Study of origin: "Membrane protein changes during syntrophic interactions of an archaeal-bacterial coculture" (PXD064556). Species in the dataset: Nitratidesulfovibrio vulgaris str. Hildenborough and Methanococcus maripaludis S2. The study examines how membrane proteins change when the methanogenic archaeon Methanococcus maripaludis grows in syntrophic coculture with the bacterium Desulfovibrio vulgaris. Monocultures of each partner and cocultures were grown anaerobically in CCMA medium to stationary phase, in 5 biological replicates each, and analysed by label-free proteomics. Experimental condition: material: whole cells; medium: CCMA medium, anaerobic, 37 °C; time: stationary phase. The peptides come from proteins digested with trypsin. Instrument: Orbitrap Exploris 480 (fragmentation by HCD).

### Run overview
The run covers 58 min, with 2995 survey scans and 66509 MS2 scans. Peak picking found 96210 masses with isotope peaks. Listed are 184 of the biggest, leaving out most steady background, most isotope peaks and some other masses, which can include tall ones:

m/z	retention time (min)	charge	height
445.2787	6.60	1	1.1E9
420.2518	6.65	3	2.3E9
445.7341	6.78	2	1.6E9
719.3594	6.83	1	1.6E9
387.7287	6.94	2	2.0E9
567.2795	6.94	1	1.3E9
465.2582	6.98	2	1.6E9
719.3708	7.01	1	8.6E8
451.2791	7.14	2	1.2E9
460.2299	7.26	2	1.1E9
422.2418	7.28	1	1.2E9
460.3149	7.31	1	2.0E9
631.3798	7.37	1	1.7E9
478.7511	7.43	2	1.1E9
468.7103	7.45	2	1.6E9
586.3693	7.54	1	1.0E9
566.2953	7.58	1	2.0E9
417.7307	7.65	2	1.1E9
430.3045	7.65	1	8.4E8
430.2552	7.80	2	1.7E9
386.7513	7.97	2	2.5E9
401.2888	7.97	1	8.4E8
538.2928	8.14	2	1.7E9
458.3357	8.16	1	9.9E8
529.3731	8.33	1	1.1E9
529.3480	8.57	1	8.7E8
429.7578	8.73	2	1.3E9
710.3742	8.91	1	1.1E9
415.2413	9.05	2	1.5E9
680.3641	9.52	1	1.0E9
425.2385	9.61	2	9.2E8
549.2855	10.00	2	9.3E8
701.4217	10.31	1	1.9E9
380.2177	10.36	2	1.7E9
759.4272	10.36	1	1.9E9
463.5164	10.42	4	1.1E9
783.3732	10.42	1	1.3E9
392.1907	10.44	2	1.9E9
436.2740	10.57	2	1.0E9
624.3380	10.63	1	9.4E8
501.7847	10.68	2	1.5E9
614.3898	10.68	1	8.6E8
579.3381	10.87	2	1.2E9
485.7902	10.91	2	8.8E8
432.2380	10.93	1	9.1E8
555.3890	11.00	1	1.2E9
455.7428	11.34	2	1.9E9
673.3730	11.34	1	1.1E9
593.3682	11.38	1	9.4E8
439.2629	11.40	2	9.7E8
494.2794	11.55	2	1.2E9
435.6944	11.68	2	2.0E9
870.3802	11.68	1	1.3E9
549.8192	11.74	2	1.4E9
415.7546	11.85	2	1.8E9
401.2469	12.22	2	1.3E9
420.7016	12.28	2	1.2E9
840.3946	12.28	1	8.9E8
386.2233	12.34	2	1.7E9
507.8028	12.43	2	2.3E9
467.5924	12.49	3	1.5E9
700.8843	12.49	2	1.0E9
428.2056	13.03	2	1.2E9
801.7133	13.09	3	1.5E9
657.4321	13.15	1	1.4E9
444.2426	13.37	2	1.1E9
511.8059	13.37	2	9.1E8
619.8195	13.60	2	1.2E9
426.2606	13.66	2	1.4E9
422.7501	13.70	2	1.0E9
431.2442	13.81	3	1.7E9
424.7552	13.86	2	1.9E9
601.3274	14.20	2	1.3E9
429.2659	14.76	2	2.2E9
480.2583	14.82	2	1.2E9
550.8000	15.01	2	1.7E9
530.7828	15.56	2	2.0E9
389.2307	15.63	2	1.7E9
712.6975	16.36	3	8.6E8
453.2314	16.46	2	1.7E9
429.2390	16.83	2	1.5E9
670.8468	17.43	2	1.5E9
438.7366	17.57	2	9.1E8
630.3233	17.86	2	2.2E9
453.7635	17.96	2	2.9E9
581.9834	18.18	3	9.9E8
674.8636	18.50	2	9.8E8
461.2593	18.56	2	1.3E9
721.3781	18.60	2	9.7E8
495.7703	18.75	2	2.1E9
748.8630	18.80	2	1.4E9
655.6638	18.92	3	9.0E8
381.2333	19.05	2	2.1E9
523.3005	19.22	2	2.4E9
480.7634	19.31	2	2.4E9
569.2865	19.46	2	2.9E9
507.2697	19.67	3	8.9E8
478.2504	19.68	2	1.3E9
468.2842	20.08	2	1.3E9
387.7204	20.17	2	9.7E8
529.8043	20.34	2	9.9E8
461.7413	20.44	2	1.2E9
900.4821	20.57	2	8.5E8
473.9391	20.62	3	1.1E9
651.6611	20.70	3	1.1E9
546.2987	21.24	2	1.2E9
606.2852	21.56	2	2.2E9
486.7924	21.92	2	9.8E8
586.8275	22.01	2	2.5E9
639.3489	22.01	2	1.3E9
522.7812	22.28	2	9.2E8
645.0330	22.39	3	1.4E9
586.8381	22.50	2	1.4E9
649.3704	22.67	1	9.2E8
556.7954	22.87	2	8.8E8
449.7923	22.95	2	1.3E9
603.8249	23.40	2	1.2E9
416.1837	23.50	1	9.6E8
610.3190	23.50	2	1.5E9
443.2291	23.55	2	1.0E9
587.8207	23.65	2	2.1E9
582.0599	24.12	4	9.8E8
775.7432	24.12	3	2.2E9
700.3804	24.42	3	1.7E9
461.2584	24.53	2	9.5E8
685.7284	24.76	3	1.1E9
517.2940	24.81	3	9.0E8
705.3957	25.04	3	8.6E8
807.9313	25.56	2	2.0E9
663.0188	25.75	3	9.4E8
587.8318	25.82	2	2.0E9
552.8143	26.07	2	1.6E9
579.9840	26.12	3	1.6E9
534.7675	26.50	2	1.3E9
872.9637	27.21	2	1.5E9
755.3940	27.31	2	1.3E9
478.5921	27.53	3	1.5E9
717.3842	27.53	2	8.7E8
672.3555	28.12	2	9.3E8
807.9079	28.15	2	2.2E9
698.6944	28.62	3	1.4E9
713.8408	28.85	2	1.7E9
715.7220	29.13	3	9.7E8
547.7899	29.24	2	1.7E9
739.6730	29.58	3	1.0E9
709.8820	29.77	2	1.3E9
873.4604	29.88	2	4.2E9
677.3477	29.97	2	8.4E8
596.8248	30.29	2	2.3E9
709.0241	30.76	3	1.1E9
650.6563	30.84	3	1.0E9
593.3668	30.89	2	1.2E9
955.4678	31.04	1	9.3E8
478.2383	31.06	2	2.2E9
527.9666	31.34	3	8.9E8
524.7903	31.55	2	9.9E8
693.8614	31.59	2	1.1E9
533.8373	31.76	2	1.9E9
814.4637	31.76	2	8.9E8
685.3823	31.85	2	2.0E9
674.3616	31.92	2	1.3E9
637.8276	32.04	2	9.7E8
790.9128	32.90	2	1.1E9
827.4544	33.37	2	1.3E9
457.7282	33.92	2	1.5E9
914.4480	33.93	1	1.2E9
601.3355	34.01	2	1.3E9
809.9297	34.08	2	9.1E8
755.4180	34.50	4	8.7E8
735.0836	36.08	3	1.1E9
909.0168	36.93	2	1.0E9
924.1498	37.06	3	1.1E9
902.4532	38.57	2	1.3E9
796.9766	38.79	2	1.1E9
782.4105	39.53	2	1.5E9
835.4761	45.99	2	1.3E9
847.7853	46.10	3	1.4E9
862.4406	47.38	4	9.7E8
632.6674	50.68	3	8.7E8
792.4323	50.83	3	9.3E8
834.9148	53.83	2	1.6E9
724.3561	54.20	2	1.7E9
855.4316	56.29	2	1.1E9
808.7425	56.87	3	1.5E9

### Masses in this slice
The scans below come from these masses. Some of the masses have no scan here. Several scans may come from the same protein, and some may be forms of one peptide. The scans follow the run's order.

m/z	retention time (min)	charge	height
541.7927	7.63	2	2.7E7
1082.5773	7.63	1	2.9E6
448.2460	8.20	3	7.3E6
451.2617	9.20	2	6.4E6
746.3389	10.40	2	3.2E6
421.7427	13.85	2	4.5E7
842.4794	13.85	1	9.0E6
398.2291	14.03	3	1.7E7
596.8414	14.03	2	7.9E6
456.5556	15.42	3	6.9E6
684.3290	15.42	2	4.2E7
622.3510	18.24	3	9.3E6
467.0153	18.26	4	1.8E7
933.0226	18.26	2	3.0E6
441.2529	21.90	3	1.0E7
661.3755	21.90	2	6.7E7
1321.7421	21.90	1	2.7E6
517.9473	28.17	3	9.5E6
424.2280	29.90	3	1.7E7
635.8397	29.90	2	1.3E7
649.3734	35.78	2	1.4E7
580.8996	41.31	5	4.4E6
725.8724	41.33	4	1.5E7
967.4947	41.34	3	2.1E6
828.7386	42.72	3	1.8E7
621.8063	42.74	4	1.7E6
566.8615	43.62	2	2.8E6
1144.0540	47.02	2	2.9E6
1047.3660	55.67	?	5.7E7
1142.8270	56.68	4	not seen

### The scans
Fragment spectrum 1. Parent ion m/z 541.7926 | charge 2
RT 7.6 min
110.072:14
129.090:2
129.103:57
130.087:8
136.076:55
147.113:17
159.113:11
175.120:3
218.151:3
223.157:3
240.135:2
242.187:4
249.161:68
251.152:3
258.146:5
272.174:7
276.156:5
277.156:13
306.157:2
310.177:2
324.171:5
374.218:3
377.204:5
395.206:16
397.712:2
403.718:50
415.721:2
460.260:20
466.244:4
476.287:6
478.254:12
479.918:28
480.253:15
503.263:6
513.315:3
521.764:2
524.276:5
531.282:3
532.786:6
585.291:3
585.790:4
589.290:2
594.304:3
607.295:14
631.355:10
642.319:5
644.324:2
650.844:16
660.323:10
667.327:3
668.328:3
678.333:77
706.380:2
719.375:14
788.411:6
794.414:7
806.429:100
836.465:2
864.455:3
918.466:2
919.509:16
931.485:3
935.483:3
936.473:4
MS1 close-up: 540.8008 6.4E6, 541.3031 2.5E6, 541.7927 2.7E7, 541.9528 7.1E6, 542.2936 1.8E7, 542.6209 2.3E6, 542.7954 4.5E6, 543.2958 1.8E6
Best hit: YLKAETTEK (confidence 99%)
Ion assignments:
ion	m/z
y1-18	129.103
y1-17	130.087
Imm-Y	136.076
y1	147.113
internal-LK	242.187
a2	249.161
y2-18	258.146
y2	276.156
b2	277.156
y3	377.204
y7^2+	403.718
y8^2+	460.260
b4	476.287
y4	478.254
precursor-18^2+	532.786
y5-18	589.290
y5	607.295
y6-18	660.323
y6	678.333
b6	706.380
y7-18	788.411
y7	806.429
b8-18	918.466
y8	919.509
b8	936.473
Probably mixed in: SVHLQQHYKEQAR, charge 3, m/z 541.95; its peaks: y1 175.120, y3 374.218, y4 503.263, y5 631.355, y6 794.414

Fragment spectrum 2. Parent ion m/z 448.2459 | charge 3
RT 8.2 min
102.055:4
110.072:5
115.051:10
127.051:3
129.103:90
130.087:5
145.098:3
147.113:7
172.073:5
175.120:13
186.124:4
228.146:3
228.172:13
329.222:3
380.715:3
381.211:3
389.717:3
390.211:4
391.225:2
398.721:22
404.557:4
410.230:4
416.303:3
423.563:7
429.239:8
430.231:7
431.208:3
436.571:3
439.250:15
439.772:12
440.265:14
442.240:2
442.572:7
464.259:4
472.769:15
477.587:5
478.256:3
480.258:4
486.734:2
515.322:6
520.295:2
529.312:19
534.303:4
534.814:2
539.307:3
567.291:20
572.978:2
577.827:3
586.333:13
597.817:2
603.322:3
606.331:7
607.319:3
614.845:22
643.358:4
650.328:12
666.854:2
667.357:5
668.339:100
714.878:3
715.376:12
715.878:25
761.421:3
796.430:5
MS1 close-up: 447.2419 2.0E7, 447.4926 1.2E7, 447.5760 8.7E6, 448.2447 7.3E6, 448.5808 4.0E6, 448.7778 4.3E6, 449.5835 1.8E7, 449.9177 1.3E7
Best hit: GGGNLNREELKR (confidence 99%)
Ion assignments:
ion	m/z
Imm-E	102.055
b2	115.051
b3	172.073
y1	175.120
y9^3+	391.225
y10^3+	410.230
y3	416.303
y11^3+	429.239
precursor-18^3+	442.240
precursor-17^3+	442.572
y7-17^2+	464.259
y7^2+	472.769
y8^2+	529.312
y9^2+	586.333
y10-17^2+	606.331
y10^2+	614.845
y11^2+	643.358
Probably mixed in: VKTSSFAR, charge 2, m/z 448.26; its peaks: b2 228.172, b3 329.222, y4 480.258, y5 567.291, y6 668.339, y7 796.430

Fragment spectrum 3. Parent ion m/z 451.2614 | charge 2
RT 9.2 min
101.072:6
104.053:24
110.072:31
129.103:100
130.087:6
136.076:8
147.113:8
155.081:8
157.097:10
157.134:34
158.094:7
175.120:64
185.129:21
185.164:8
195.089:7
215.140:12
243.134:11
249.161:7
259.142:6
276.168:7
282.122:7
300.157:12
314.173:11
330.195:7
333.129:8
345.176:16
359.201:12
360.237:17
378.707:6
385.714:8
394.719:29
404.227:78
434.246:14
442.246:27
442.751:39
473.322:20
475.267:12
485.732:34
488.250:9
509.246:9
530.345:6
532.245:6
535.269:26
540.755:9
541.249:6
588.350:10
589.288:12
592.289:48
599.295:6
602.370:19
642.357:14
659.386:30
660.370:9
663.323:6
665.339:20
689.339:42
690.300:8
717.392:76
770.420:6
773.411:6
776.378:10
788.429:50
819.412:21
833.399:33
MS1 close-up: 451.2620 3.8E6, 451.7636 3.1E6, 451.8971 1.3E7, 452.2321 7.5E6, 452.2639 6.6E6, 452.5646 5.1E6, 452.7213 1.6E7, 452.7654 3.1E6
Best hit: LADEIGRK (confidence 99%)
Ion assignments:
ion	m/z
y1-18	129.103
y1-17	130.087
y1	147.113
a2	157.134
b2	185.129
b3	300.157
y6^2+	359.201
y3	360.237
y7-18^2+	385.714
y7^2+	394.719
precursor-17^2+	442.751
y4	473.322
y5	602.370
y6	717.392
y7-18	770.420
y7	788.429
Probably mixed in: GVVQHGSPGMGATR, charge 3, m/z 451.90; its peaks: b2 157.097, y1 175.120, y2 276.168, y4 404.227, y5 535.269, y6 592.289, b7 665.339, y7 689.339, y8 776.378, b9 819.412, y9 833.399

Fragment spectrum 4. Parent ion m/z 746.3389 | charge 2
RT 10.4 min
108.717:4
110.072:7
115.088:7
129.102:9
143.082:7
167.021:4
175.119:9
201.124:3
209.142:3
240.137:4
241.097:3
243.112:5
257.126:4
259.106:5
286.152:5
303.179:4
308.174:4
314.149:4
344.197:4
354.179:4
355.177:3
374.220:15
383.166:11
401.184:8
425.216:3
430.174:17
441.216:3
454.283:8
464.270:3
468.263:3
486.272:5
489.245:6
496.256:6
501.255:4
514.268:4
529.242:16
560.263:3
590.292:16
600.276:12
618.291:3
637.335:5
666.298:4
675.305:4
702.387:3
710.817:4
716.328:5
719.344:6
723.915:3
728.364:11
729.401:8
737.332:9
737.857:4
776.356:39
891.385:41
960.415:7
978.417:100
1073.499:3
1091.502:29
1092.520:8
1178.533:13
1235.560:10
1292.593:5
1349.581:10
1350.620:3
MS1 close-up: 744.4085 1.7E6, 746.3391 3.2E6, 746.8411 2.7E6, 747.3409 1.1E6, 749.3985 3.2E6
Best hit: AAGGGSLSDGETDAQR (confidence 99%)
Ion assignments:
ion	m/z
a2	115.088
b2	143.082
y1	175.119
internal-SL	201.124
internal-AGGG	243.112
b4	257.126
internal-GGGS	259.106
y2-17	286.152
y2	303.179
b5	314.149
y3	374.220
b6-18	383.166
b6	401.184
a7	486.272
y4	489.245
b7-18	496.256
b7	514.268
y5	590.292
y12^2+	618.291
y14-18^2+	666.298
y14^2+	675.305
y15^2+	710.817
b9	716.328
y6	719.344
precursor-18^2+	737.332
y7	776.356
y8	891.385
y9-18	960.415
y9	978.417
y10-18	1073.499
y10	1091.502
y11	1178.533
y12	1235.560
y13	1292.593

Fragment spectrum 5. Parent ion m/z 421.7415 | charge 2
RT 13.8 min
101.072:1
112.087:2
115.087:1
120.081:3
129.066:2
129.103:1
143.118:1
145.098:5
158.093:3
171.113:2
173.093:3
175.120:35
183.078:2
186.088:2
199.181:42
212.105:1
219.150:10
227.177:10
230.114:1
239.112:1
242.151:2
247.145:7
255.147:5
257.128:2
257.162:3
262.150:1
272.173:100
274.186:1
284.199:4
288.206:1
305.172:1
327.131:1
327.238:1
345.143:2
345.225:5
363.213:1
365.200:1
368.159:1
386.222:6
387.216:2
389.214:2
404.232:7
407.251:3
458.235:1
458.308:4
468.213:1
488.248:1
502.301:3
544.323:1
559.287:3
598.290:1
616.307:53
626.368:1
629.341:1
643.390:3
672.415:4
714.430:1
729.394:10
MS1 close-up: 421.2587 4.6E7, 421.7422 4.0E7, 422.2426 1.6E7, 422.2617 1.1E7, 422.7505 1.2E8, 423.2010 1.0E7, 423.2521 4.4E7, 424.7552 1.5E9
Best hit: LLGATDPR (confidence 99%)
Ion assignments:
ion	m/z
internal-GA-28	101.072
Imm-R-17	112.087
internal-GA	129.066
internal-LG-28	143.118
internal-AT-28	145.098
y1-17	158.093
internal-LG	171.113
internal-AT	173.093
y1	175.120
a2	199.181
internal-GAT-18	212.105
b2	227.177
internal-GAT	230.114
internal-LGA	242.151
y2-17	255.147
y2	272.173
b3	284.199
internal-GATD	345.143
y7^2+	365.200
y4	488.248
y5	559.287
y6	616.307
y7	729.394

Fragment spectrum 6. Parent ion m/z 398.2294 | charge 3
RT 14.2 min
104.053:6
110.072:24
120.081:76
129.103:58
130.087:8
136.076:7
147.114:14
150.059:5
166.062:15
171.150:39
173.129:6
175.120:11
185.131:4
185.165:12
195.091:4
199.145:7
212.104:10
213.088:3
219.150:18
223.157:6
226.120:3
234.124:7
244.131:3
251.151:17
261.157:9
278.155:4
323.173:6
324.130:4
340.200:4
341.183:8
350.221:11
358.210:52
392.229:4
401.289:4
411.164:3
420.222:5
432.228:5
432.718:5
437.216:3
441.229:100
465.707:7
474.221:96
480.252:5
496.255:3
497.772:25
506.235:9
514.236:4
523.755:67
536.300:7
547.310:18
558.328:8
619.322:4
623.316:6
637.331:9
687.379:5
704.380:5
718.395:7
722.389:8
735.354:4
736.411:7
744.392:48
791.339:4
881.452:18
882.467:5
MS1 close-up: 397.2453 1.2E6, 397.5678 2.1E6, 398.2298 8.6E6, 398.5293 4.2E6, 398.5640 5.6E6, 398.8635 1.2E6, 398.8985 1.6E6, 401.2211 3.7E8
Best hit: VVIHGESLPNK (confidence 99%)
Ion assignments:
ion	m/z
Imm-H	110.072
y1-18	129.103
y1-17	130.087
y1	147.114
a2	171.150
b2	199.145
internal-PN	212.104
internal-IH-28	223.157
y2-17	244.131
internal-IH	251.151
y2	261.157
internal-HGE	324.130
y3-18	340.200
y3-17	341.183
internal-VIH	350.221
y3	358.210
precursor-18^3+	392.229
internal-HGES	411.164
y8-18^2+	432.228
y8-17^2+	432.718
internal-IHGE	437.216
y8^2+	441.229
y9^2+	497.772
y10^2+	547.310
y5	558.328
b7-18	704.380
b7	722.389
y7	744.392
y8	881.452

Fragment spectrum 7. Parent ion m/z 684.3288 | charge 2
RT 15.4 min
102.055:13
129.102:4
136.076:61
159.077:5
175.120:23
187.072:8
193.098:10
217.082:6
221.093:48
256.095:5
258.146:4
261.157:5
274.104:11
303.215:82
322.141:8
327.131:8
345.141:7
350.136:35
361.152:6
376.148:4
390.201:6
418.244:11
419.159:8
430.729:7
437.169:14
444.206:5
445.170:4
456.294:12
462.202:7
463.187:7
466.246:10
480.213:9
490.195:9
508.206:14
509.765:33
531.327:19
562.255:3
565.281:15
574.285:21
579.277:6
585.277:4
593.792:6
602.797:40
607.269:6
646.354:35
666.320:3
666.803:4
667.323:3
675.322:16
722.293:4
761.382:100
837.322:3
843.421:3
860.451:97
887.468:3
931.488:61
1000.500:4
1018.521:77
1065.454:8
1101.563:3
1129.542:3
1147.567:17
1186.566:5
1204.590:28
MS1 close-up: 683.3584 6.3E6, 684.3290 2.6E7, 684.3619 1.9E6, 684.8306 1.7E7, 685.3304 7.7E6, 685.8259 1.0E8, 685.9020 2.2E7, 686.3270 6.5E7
Best hit: YGESAVDDIDKR (confidence 99%)
Ion assignments:
ion	m/z
Imm-E	102.055
Imm-Y	136.076
internal-SA	159.077
y1	175.120
internal-GE	187.072
a2	193.098
internal-ES	217.082
b2	221.093
internal-GES-18	256.095
internal-SAV	258.146
internal-GES	274.104
y2	303.215
a3	322.141
internal-GESA	345.141
b3	350.136
y3	418.244
b4-18	419.159
y7^2+	430.729
b4	437.169
y8^2+	466.246
a5	480.213
b5-18	490.195
b5	508.206
y9^2+	509.765
y4	531.327
y10-18^2+	565.281
y10^2+	574.285
a6	579.277
y11-18^2+	593.792
y11^2+	602.797
b6	607.269
y5	646.354
precursor-18^2+	675.322
y6	761.382
b8	837.322
y7-17	843.421
y7	860.451
y8	931.488
y9	1018.521
y10	1147.567
y11-18	1186.566
y11	1204.590

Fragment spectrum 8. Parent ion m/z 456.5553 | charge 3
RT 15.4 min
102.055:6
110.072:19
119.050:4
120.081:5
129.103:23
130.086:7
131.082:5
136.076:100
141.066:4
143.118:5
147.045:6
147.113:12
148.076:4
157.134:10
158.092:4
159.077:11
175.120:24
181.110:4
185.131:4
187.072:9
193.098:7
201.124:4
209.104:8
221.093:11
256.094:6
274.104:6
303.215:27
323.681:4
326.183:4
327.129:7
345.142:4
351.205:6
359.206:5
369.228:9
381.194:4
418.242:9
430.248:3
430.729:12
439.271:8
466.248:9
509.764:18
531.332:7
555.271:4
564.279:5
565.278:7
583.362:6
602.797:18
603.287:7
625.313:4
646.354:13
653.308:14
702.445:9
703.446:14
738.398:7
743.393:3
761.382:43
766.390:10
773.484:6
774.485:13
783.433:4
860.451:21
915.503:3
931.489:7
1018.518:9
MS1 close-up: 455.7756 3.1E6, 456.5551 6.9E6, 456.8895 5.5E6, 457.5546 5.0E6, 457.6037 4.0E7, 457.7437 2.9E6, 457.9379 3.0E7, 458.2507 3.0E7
Same neutral mass as scan 7, at another charge and at about the same time. Recurring here: scan 7's y6, y7, y7^2+, y8, y8^2+, y9, y9^2+ and y11^2+.
Best hit: YGESAVDDIDKR (confidence 99%)
Ion assignments:
ion	m/z
Imm-E	102.055
internal-SA-28	131.082
Imm-Y	136.076
internal-SA-18	141.066
y1-17	158.092
internal-SA	159.077
y1	175.120
internal-GE	187.072
a2	193.098
b2	221.093
internal-GES-18	256.094
internal-GES	274.104
y2	303.215
y5^2+	323.681
internal-GESA	345.142
y6^2+	381.194
y3	418.242
y7^2+	430.729
y8^2+	466.248
y9^2+	509.764
y4	531.332
y10-18^2+	565.278
y11^2+	602.797
y5	646.354
y6	761.382
y7	860.451
y8	931.489
y9	1018.518

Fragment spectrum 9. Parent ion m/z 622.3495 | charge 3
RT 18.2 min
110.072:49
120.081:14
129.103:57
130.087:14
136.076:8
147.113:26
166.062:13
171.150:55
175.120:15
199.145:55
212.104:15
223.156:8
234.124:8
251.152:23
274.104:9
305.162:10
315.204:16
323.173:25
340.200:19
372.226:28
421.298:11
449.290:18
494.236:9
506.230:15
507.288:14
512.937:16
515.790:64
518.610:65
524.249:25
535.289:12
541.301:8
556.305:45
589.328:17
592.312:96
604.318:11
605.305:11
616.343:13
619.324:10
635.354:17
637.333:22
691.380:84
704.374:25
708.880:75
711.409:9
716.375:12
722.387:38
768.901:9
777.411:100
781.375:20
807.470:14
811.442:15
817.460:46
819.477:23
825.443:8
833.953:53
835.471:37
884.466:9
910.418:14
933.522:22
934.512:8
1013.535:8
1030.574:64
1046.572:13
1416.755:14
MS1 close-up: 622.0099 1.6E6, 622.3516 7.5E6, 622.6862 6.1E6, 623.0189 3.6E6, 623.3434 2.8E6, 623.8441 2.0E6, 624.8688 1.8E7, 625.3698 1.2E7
Relative to scan 6, the neutral mass is about 672.36 Da heavier. The peaks in common include scan 6's b2, b7 and y1. Moved by the same mass, divided by the ion's charge: scan 6's y2 to 933.522 (y9 here), y3 to 1030.574 (y10 here), y7 to 1416.755 (y14 here), y8^2+ to 777.411 (y15^2+ here), y9^2+ to 833.953 (y16^2+ here).
Best hit: VVIHGESLPNKVGYGPAK (confidence 99%)
Ion assignments:
ion	m/z
Imm-H	110.072
y1-18	129.103
y1-17	130.087
Imm-Y	136.076
y1	147.113
a2	171.150
b2	199.145
internal-PN	212.104
internal-IH-28	223.156
internal-IH	251.152
internal-GES	274.104
y3	315.204
internal-PNK	340.200
y4	372.226
a4	421.298
b4	449.290
y10^2+	515.790
y15^3+	518.610
y5	535.289
y16^3+	556.305
y17^3+	589.328
y6	592.312
precursor-18^3+	616.343
b6	635.354
y7	691.380
b7-18	704.374
y14^2+	708.880
b7	722.387
y15-17^2+	768.901
y15^2+	777.411
b8-18	817.460
y8	819.477
y16-17^2+	825.443
y16^2+	833.953
b8	835.471
y9	933.522
y10	1030.574
b10	1046.572
y14	1416.755

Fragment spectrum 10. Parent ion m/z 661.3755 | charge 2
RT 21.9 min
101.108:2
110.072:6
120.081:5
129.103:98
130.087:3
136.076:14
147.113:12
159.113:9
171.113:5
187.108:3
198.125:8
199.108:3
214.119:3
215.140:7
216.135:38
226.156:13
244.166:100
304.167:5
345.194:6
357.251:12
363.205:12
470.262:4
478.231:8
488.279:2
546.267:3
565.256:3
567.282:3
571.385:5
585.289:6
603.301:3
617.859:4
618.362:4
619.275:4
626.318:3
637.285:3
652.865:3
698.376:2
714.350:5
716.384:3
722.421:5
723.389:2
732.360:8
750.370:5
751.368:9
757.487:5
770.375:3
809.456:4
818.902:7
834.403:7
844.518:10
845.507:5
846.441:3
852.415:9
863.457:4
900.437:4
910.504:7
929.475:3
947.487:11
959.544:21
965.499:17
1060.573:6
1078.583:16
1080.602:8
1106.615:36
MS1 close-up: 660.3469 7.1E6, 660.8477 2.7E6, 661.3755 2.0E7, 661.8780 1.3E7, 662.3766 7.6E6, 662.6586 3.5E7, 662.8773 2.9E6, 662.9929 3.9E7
Best hit: SKFDSSVTIIPK (confidence 99%)
Ion assignments:
ion	m/z
Imm-K	101.108
Imm-F	120.081
y1-18	129.103
y1-17	130.087
y1	147.113
internal-SV-28	159.113
internal-SV	187.108
b2-18	198.125
b2-17	199.108
internal-TI	215.140
b2	216.135
y2-18	226.156
y2	244.166
b3-18	345.194
y3	357.251
b3	363.205
b4	478.231
y5	571.385
y11^2+	617.859
y11^2+ M+1	618.362
precursor-17^2+	652.865
b7	751.368
y7	757.487
b8-18	834.403
y8	844.518
b8	852.415
b9-18	947.487
y9	959.544
b9	965.499
b10-18	1060.573
b10	1078.583
y10	1106.615

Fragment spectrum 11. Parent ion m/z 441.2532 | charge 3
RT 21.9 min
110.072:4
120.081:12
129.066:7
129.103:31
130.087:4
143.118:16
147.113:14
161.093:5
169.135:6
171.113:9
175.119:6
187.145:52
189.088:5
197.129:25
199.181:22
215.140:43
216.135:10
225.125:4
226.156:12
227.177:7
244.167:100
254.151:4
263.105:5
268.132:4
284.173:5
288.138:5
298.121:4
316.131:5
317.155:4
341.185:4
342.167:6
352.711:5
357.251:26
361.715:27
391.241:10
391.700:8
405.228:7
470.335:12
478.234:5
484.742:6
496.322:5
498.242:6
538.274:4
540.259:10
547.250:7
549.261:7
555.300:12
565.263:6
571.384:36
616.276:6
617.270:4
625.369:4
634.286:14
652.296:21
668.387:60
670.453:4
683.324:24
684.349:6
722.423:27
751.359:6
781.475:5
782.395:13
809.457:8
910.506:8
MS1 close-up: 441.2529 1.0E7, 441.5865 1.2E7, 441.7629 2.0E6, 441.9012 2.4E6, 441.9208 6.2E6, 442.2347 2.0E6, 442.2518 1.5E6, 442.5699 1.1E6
The same neutral mass as scan 10, in a different charge state and at about the same time. The peaks in common include scan 10's b2, b4, b7, y1, y2, y3 and y5.
Best hit: SKFDSSVTIIPK (confidence 99%)
Ion assignments:
ion	m/z
Imm-F	120.081
y1-18	129.103
y1-17	130.087
y1	147.113
b2	216.135
y2-18	226.156
y2	244.167
y3	357.251
y4	470.335
b4	478.234
b5-18	547.250
b5	565.263
y5	571.384
b6-18	634.286
b6	652.296
y6	670.453
b7	751.359

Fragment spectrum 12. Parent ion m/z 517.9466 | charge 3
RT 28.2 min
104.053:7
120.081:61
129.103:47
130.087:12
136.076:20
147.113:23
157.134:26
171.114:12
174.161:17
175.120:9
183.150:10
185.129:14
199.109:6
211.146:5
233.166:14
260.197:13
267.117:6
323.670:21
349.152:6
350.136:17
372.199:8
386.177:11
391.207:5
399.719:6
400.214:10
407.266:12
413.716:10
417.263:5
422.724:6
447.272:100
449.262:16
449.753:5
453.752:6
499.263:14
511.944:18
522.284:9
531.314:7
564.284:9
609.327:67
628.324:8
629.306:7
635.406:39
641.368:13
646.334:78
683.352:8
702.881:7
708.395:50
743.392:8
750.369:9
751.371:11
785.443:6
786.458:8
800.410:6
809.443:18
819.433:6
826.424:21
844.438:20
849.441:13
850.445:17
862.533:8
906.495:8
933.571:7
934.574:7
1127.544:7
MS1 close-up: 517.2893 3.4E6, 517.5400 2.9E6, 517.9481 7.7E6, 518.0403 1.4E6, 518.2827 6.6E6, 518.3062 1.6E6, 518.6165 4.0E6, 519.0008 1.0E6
Best hit: FLRNDPTVSDFIK (confidence 99%)
Ion assignments:
ion	m/z
Imm-F	120.081
y1-18	129.103
y1-17	130.087
y1	147.113
internal-PT-28	171.114
internal-PT	199.109
a2	233.166
y2	260.197
b5^2+	323.670
internal-SDF	350.136
b6^2+	372.199
internal-RND	386.177
y3	407.266
b7-18^2+	413.716
b3	417.263
b7^2+	422.724
y8^2+	453.752
internal-LRND	499.263
precursor-18^3+	511.944
b10-18^2+	564.284
y5	609.327
b5-18	628.324
b5-17	629.306
b5	646.334
y12^2+	702.881
y6	708.395
b6	743.392
y7	809.443
b7-18	826.424
b7	844.438
y8	906.495
b10-18	1127.544

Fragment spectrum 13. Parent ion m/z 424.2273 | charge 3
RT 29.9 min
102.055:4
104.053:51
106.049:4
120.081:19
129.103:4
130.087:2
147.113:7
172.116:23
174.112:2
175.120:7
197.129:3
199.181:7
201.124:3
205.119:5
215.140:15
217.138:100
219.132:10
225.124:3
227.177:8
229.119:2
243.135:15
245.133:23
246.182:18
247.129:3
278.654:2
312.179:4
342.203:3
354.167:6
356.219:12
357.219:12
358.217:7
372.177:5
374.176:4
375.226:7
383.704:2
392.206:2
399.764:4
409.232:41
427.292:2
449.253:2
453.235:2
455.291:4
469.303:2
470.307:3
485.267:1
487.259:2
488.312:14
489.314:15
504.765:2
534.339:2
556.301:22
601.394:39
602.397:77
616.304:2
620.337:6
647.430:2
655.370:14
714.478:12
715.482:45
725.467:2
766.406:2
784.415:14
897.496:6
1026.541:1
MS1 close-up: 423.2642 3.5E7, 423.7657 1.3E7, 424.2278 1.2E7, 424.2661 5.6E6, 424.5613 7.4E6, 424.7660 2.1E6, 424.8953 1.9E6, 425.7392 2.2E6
Best hit: MIELEVFPHR (confidence 99%)
Ion assignments:
ion	m/z
Imm-E	102.055
Imm-M	104.053
Imm-F	120.081
y1	175.120
internal-EV-28	201.124
y3^2+	205.119
internal-IE-28	215.140
a2	217.138
internal-IE-18	225.124
internal-EV	229.119
internal-IE	243.135
b2	245.133
y4^2+	278.654
y2	312.179
internal-LEV	342.203
internal-ELE-18	354.167
internal-IEL	356.219
internal-ELE	372.177
b3	374.176
y6-18^2+	383.704
y3-17	392.206
y3	409.232
y7^2+	449.253
b4	487.259
y8-18^2+	504.765
y4	556.301
b5	616.304
y5	655.370
y6-18	766.406
y6	784.415
y7	897.496
y8	1026.541
Probably mixed in: MLLLEVK, charge 2, m/z 423.26; its peaks: y1 147.113, y2 246.182, b3 358.217, y3 375.226, y4 488.312, y5 601.394, y6 714.478

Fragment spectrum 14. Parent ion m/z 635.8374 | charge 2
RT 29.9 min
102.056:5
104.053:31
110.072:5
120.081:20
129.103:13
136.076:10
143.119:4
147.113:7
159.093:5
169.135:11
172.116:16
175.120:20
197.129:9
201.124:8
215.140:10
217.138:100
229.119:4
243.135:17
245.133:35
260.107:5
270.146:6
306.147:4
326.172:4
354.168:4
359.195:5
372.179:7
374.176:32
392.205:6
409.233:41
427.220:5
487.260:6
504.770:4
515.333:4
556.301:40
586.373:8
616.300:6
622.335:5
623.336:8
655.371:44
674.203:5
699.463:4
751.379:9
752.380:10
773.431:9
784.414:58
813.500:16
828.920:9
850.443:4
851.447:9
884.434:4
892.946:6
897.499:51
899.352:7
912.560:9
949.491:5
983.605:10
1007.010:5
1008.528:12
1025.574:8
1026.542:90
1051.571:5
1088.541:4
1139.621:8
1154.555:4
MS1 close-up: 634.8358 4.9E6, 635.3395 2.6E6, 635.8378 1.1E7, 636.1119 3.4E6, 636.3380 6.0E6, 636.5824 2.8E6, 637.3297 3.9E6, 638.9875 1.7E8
The same neutral mass as scan 13, at another charge and at about the same time. Recurring here: that scan's b5, y1, y3, y4, y5, y6, y7 and y8.
Best hit: MIELEVFPHR (confidence 99%)
Ion assignments:
ion	m/z
Imm-E	102.056
Imm-M	104.053
Imm-H	110.072
Imm-F	120.081
y1	175.120
internal-EV-28	201.124
internal-IE-28	215.140
a2	217.138
internal-EV	229.119
internal-IE	243.135
b2	245.133
internal-ELE-18	354.168
internal-ELE	372.179
b3	374.176
y3-17	392.205
y3	409.233
b4	487.260
y8-18^2+	504.770
y4	556.301
b5	616.300
y5	655.371
y6	784.414
y7	897.499
y8-18	1008.528
y8	1026.542
y9	1139.621
Probably mixed in: STVAVNLAVGLAR, charge 2, m/z 635.88; its peaks: b4 359.195, y5 515.333, y6 586.373, y8 813.500, y9 912.560, y10 983.605

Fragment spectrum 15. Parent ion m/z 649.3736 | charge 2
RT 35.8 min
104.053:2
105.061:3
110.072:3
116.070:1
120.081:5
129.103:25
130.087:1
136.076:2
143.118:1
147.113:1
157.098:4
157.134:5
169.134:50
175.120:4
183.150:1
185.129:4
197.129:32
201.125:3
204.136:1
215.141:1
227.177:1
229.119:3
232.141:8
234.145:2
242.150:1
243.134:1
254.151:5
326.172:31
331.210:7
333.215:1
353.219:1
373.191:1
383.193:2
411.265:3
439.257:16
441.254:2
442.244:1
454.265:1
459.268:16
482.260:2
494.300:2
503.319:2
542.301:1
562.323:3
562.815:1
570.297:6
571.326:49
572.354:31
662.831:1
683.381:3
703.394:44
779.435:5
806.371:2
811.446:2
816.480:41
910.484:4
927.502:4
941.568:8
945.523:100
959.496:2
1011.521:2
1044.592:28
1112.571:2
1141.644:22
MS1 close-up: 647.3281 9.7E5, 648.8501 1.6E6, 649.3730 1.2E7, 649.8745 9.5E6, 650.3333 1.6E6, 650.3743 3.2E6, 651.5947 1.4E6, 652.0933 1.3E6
Best hit: GVPVELMLQVGR (confidence 99%)
Ion assignments:
ion	m/z
Imm-M	104.053
a2	129.103
b2	157.098
internal-VP-28	169.134
y1	175.120
internal-VP	197.129
internal-VE-28	201.125
internal-EL-28	215.141
internal-VE	229.119
y2	232.141
internal-LQ	242.150
internal-EL	243.134
b3	254.151
internal-PVE	326.172
y3	331.210
b4	353.219
internal-MLQ	373.191
internal-PVEL	439.257
y4-17	442.244
a5	454.265
y4	459.268
b5	482.260
y10-18^2+	562.323
y10-17^2+	562.815
internal-PVELM	570.297
y10^2+	571.326
y5	572.354
internal-PVELML	683.381
y6	703.394
y7	816.480
y8	945.523
y9	1044.592
y10	1141.644
Probably mixed in: ALTTMFEGIVSK, charge 2, m/z 648.85; its peaks: y1 147.113, b2 185.129, y2 234.145, y3 333.215, y5 503.319, y7 779.435, y9 1011.521, y10 1112.571

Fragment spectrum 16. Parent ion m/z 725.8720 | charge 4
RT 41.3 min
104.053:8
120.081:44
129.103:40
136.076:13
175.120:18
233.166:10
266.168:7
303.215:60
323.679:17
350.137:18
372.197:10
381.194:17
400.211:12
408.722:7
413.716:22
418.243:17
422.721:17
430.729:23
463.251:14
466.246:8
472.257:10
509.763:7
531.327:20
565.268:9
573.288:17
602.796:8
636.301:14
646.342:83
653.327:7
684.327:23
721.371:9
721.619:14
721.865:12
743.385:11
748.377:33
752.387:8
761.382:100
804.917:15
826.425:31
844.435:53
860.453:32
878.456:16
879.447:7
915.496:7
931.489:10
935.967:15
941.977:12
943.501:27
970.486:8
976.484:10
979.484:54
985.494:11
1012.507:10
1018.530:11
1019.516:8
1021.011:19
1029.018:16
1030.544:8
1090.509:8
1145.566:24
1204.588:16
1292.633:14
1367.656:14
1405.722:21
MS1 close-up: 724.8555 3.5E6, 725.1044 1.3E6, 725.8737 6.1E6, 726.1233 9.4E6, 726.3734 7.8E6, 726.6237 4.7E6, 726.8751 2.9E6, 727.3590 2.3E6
Against scan 12, the neutral mass is about 1348.64 Da heavier. Recurring here: that scan's b5, b6, b6^2+, b7 and b7^2+.
Best hit: FLRNDPTVSDFIKYGESAVDDIDKR (confidence 99%)
Ion assignments:
ion	m/z
Imm-F	120.081
Imm-Y	136.076
y1	175.120
a2	233.166
y4^2+	266.168
y2	303.215
y5^2+	323.679
internal-SDF	350.137
b6^2+	372.197
y6^2+	381.194
b7-18^2+	413.716
y3	418.243
b7^2+	422.721
y7^2+	430.729
b8-18^2+	463.251
y8^2+	466.246
b8^2+	472.257
y9^2+	509.763
y4	531.327
b10^2+	573.288
y11^2+	602.796
b5	646.342
y17^3+	653.327
y12^2+	684.327
precursor-18^4+	721.371
precursor-17^4+	721.619
precursor-17^4+ M+1	721.865
b6	743.385
y13^2+	748.377
y20^3+	752.387
y6	761.382
y14^2+	804.917
b7-18	826.425
b7	844.435
y7	860.453
y15^2+	878.456
y8	931.489
y16^2+	935.967
b16^2+	941.977
b8	943.501
y17-18^2+	970.486
b17-18^2+	976.484
y17^2+	979.484
b17^2+	985.494
y9	1018.530
b18^2+	1021.011
y18^2+	1029.018
b9	1030.544
b10	1145.566
y11	1204.588
b11	1292.633
y12	1367.656
b12	1405.722

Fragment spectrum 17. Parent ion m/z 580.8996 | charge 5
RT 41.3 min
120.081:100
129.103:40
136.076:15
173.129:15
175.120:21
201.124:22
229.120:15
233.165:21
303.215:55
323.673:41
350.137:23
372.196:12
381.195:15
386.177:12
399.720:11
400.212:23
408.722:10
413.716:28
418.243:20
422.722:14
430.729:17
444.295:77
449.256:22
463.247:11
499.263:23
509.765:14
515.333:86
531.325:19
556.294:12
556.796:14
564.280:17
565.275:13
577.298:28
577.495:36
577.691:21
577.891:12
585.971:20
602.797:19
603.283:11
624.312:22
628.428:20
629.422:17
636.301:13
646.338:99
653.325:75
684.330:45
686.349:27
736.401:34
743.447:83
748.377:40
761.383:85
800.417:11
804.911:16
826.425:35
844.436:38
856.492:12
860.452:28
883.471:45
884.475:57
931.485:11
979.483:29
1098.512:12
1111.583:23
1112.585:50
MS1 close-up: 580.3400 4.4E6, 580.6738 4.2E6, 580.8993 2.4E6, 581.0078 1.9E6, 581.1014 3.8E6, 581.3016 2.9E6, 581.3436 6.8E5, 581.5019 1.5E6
Same neutral mass as scan 16, in a different charge state and at about the same time. The peaks in common include scan 16's y8, y9^2+, y11^2+, y12^2+, y13^2+, y14^2+, y17^2+ and y17^3+.
Best hit: FLRNDPTVSDFIKYGESAVDDIDKR (confidence 99%)
Ion assignments:
ion	m/z
Imm-F	120.081
Imm-Y	136.076
internal-TV-28	173.129
y1	175.120
internal-TV	201.124
internal-DI	229.120
a2	233.165
y2	303.215
b5^2+	323.673
internal-SDF	350.137
b6^2+	372.196
y6^2+	381.195
b7-18^2+	413.716
y3	418.243
b7^2+	422.722
y7^2+	430.729
b8-18^2+	463.247
internal-LRND	499.263
y9^2+	509.765
y4	531.325
b10-18^2+	564.280
y10-18^2+	565.275
precursor-18^5+	577.298
precursor-17^5+	577.495
precursor-17^5+ M+1	577.691
precursor-17^5+ M+2	577.891
y15^3+	585.971
y11^2+	602.797
y16^3+	624.312
b5	646.338
y17^3+	653.325
y12^2+	684.330
y18^3+	686.349
y13^2+	748.377
y6	761.383
y14^2+	804.911
b7-18	826.425
b7	844.436
y7	860.452
y8	931.485
y17^2+	979.483
Probably mixed in: VLHATVDFIDIAGLVR, charge 3, m/z 580.34; its peaks: y4 444.295, y5 515.333, b7 736.401, y7 743.447, b8 883.471, b10 1111.583

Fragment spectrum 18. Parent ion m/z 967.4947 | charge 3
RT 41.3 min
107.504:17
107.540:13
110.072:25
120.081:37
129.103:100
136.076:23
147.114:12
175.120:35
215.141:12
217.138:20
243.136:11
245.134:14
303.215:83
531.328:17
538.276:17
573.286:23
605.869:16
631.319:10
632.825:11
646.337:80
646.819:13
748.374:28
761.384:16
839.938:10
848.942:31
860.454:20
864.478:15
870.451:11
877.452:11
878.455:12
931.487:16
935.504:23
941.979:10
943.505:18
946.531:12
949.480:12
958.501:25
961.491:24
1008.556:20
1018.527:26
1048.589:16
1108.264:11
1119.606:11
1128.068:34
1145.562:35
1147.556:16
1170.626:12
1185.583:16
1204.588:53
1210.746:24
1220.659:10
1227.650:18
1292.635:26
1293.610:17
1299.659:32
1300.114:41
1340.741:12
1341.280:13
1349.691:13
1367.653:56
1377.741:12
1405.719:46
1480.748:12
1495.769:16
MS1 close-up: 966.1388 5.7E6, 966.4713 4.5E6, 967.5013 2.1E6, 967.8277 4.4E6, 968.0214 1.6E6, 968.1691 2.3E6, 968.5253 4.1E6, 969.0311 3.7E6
The same neutral mass as scan 17, at another charge and at about the same time. The peaks in common include that scan's b5, y1, y2, y4, y6, y7, y8 and y13^2+.
Best hit: FLRNDPTVSDFIKYGESAVDDIDKR (confidence 99%)
Ion assignments:
ion	m/z
Imm-F	120.081
Imm-Y	136.076
y1	175.120
y2	303.215
y4	531.328
b10^2+	573.286
b5	646.337
b11^2+	646.819
y13^2+	748.374
y6	761.384
b14-18^2+	839.938
b14^2+	848.942
y7	860.454
b15^2+	877.452
y15^2+	878.455
y8	931.487
b16^2+	941.979
b8	943.505
precursor-18^3+	961.491
y9	1018.527
b20^2+	1128.068
b10	1145.562
y10	1147.556
b21^2+	1185.583
y11	1204.588
b11	1292.635
y12	1367.653
b12	1405.719

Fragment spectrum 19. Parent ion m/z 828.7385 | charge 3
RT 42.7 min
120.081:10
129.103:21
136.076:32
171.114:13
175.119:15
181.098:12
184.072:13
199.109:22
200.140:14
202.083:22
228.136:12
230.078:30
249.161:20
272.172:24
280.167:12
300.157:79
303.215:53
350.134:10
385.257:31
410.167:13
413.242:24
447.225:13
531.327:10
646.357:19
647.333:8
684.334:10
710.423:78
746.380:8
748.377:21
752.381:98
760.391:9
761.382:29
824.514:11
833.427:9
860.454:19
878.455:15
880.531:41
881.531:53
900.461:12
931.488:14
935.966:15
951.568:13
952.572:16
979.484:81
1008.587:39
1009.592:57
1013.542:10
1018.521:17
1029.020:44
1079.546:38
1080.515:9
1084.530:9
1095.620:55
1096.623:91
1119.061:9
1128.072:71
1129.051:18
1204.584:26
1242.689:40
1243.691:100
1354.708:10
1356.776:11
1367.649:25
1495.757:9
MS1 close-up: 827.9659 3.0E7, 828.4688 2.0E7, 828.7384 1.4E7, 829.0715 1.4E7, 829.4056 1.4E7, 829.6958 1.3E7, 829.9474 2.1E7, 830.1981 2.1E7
Relative to scan 16, this peptide measures about 416.27 Da lighter. The peaks in common include that scan's y12, y12^2+, y13^2+, y15^2+, y16^2+, y17^2+, y18^2+ and y20^3+. Moved by the same mass: scan 16's b5 to 230.078 (b2 here).
Best hit: NDPTVSDFIKYGESAVDDIDKR (confidence 99%)
Ion assignments:
ion	m/z
Imm-F	120.081
Imm-Y	136.076
y1	175.119
a2	202.083
b2	230.078
y2	303.215
internal-SDF	350.134
b4-18	410.167
y4	531.327
y5	646.357
y12^2+	684.334
y13^2+	748.377
y20^3+	752.381
y6	761.382
y7	860.454
y15^2+	878.455
y8	931.488
y16^2+	935.966
y17^2+	979.484
y9	1018.521
y18^2+	1029.020
y19^2+	1079.546
y20-18^2+	1119.061
y20^2+	1128.072
y11	1204.584
y12	1367.649
y13	1495.757

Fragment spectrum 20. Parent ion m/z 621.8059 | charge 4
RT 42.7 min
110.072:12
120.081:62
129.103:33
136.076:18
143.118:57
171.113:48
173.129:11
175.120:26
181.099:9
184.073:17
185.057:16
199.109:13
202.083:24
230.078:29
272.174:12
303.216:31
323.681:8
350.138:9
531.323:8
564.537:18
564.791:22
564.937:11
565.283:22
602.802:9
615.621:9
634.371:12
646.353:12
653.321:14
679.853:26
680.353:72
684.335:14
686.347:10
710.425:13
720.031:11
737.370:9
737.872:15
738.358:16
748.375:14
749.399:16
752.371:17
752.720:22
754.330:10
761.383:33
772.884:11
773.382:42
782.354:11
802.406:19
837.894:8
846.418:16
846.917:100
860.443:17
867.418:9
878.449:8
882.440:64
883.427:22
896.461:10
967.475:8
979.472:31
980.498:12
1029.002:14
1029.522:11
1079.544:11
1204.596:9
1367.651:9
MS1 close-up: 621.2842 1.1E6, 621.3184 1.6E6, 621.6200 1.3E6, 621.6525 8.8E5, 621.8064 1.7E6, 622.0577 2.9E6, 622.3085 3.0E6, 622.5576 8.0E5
The same neutral mass as scan 19, at another charge and at about the same time. The peaks in common include that scan's y12, y12^2+, y13^2+, y15^2+, y17^2+, y18^2+, y19^2+ and y20^3+.
Best hit: NDPTVSDFIKYGESAVDDIDKR (confidence 99%)
Ion assignments:
ion	m/z
Imm-F	120.081
Imm-Y	136.076
y1	175.120
a2	202.083
b2	230.078
y2	303.216
y5^2+	323.681
internal-SDF	350.138
y4	531.323
y20^4+	564.537
y20^4+ M+1	564.791
y10-18^2+	565.283
y11^2+	602.802
y5	646.353
y17^3+	653.321
y12^2+	684.335
y18^3+	686.347
y19^3+	720.031
y13^2+	748.375
y20^3+	752.371
y6	761.383
y7	860.443
y15^2+	878.449
y17^2+	979.472
y18^2+	1029.002
y19^2+	1079.544
y11	1204.596
y12	1367.651

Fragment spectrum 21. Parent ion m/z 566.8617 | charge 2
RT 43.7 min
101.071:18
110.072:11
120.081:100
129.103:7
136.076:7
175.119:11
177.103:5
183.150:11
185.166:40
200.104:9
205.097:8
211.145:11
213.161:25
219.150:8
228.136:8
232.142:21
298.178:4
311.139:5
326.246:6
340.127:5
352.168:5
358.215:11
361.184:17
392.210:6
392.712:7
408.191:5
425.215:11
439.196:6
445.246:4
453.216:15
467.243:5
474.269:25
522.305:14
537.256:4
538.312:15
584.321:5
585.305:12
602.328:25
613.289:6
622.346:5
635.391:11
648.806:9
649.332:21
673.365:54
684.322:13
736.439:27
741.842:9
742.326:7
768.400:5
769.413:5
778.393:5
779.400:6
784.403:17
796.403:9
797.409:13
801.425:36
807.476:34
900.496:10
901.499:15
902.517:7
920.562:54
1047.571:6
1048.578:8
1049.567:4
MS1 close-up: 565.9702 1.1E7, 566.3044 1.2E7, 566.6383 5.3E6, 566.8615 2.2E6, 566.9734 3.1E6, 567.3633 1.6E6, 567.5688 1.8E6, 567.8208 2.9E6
Best hit: LVLATLFLSR (confidence 99%)
Ion assignments:
ion	m/z
Imm-F	120.081
y1	175.119
a2	185.166
b2	213.161
b3	326.246
y4	522.305
y5	635.391
y6	736.439
y7	807.476
y8	920.562
Probably mixed in: FGFSPLFVQAQLEGR, charge 3, m/z 565.97; its peaks: b2 205.097, y2 232.142, b3 352.168, y3 361.184, b4 439.196, y4 474.269, y5 602.328, y6 673.365, b7 796.403, y7 801.425, y8 900.496

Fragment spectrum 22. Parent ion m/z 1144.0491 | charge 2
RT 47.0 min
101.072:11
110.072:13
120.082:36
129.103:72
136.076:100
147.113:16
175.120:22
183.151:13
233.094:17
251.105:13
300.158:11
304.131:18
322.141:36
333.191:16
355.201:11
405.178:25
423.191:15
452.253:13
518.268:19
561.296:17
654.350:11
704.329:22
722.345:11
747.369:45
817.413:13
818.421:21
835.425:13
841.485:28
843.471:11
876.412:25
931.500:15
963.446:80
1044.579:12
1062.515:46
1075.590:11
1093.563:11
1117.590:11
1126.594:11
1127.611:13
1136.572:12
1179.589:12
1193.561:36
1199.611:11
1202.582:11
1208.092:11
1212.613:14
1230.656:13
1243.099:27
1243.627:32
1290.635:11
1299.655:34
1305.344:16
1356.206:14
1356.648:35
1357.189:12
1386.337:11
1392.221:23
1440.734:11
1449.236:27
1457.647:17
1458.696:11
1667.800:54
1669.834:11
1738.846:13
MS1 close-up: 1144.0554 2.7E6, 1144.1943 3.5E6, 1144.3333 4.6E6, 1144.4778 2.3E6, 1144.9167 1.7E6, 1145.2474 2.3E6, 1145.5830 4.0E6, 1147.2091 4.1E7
Best hit: unidentified
Several fragments fit a peptide of similar m/z: YSATIDAILAQTGFNKAPLTYMVSEGEVEGTR, charge 3, m/z 1144.91; its peaks: y1 175.120, b3 322.141, y3 333.191, y5 561.296, b8 835.425, y8 876.412, y15 1667.800

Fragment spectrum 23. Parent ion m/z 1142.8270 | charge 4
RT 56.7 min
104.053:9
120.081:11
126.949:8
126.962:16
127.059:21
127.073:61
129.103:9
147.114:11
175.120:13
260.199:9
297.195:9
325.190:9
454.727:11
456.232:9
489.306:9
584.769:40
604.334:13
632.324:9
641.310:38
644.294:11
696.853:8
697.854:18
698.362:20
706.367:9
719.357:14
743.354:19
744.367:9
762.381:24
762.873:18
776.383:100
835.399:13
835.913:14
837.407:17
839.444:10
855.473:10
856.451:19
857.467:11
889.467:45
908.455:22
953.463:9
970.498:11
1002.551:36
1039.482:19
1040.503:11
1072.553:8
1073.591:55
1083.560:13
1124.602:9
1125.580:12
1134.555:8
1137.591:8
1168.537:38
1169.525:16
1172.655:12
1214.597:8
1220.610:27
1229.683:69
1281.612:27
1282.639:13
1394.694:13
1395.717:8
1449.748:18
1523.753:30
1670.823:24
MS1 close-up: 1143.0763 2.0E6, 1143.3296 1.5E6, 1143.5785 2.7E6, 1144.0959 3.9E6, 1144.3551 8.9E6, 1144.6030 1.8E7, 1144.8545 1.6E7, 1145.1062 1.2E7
Best hit: YIMDAKTEQ(deam)SILELTNSLNISHEFIDVNLNPIFEDTKSGK (confidence 50%); or something unlisted (confidence 50%)
Ion assignments:
ion	m/z
Imm-M	104.053
Imm-F	120.081
y1-18	129.103
y1	147.114
internal-LNP	325.190
y8^2+	456.232
b10^2+	584.769
b11^2+	641.310
b12^2+	697.854
b13^2+	762.381
b19^2+	1083.560
b10	1168.537
b11	1281.612
b12	1394.694
b13	1523.753

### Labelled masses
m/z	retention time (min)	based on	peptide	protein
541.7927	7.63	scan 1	YLKAETTEK	mcrD
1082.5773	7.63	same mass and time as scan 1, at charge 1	YLKAETTEK	mcrD
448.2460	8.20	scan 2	GGGNLNREELKR	ABC transporter, ATP-binding protein (Q726Q4)
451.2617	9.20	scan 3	LADEIGRK	ABC transporter, ATP-binding protein (Q726Q4)
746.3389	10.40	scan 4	AAGGGSLSDGETDAQR	ABC transporter, ATP-binding protein (Q726Q4)
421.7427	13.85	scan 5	LLGATDPR	mcrD
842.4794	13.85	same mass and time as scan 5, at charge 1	LLGATDPR	mcrD
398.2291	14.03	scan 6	VVIHGESLPNK	mcrD
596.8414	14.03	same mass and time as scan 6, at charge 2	VVIHGESLPNK	mcrD
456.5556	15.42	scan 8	YGESAVDDIDKR	mcrD
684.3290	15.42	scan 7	YGESAVDDIDKR	mcrD
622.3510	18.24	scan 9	VVIHGESLPNKVGYGPAK	mcrD
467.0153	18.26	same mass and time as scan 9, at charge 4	VVIHGESLPNKVGYGPAK	mcrD
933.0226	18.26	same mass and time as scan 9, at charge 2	VVIHGESLPNKVGYGPAK	mcrD
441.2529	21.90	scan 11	SKFDSSVTIIPK	mcrD
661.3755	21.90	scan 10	SKFDSSVTIIPK	mcrD
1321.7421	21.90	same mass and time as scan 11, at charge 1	SKFDSSVTIIPK	mcrD
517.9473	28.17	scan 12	FLRNDPTVSDFIK	mcrD
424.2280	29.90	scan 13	MIELEVFPHR	mcrD
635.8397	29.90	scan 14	MIELEVFPHR	mcrD
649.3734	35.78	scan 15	GVPVELMLQVGR	mcrD
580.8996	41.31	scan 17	FLRNDPTVSDFIKYGESAVDDIDKR	mcrD
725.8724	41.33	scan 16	FLRNDPTVSDFIKYGESAVDDIDKR	mcrD
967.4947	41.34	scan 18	FLRNDPTVSDFIKYGESAVDDIDKR	mcrD
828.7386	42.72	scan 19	NDPTVSDFIKYGESAVDDIDKR	mcrD
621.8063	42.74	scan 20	NDPTVSDFIKYGESAVDDIDKR	mcrD
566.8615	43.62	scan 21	LVLATLFLSR	ABC transporter, ATP-binding protein (Q726Q4)
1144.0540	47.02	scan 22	unlabelled	-
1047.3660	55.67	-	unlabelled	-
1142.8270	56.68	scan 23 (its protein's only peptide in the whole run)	YIMDAKTEQ(deam)SILELTNSLNISHEFIDVNLNPIFEDTKSGK (uncertain)	ExsB family protein (Q6LWW4), if the peptide is right (rests on one peptide)

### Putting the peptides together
- Scans 1, 5, 6, 7, 8, 9, 10, 11, 12, 13, 14, 15, 16, 17, 18, 19 and 20: 11 peptides of Methyl-coenzyme M reductase I, protein D (mcrD, Q6LWZ8, Methanococcus maripaludis). These scans cover residues 1-19, 33-50, 66-77 and 110-154 of its 159 residues.
- Scans 2, 3, 4 and 21: 4 peptides of ABC transporter, ATP-binding protein (DVU_3052, Q726Q4, Nitratidesulfovibrio vulgaris). These scans cover residues 258-265, 451-460 and 533-560 of its 659 residues.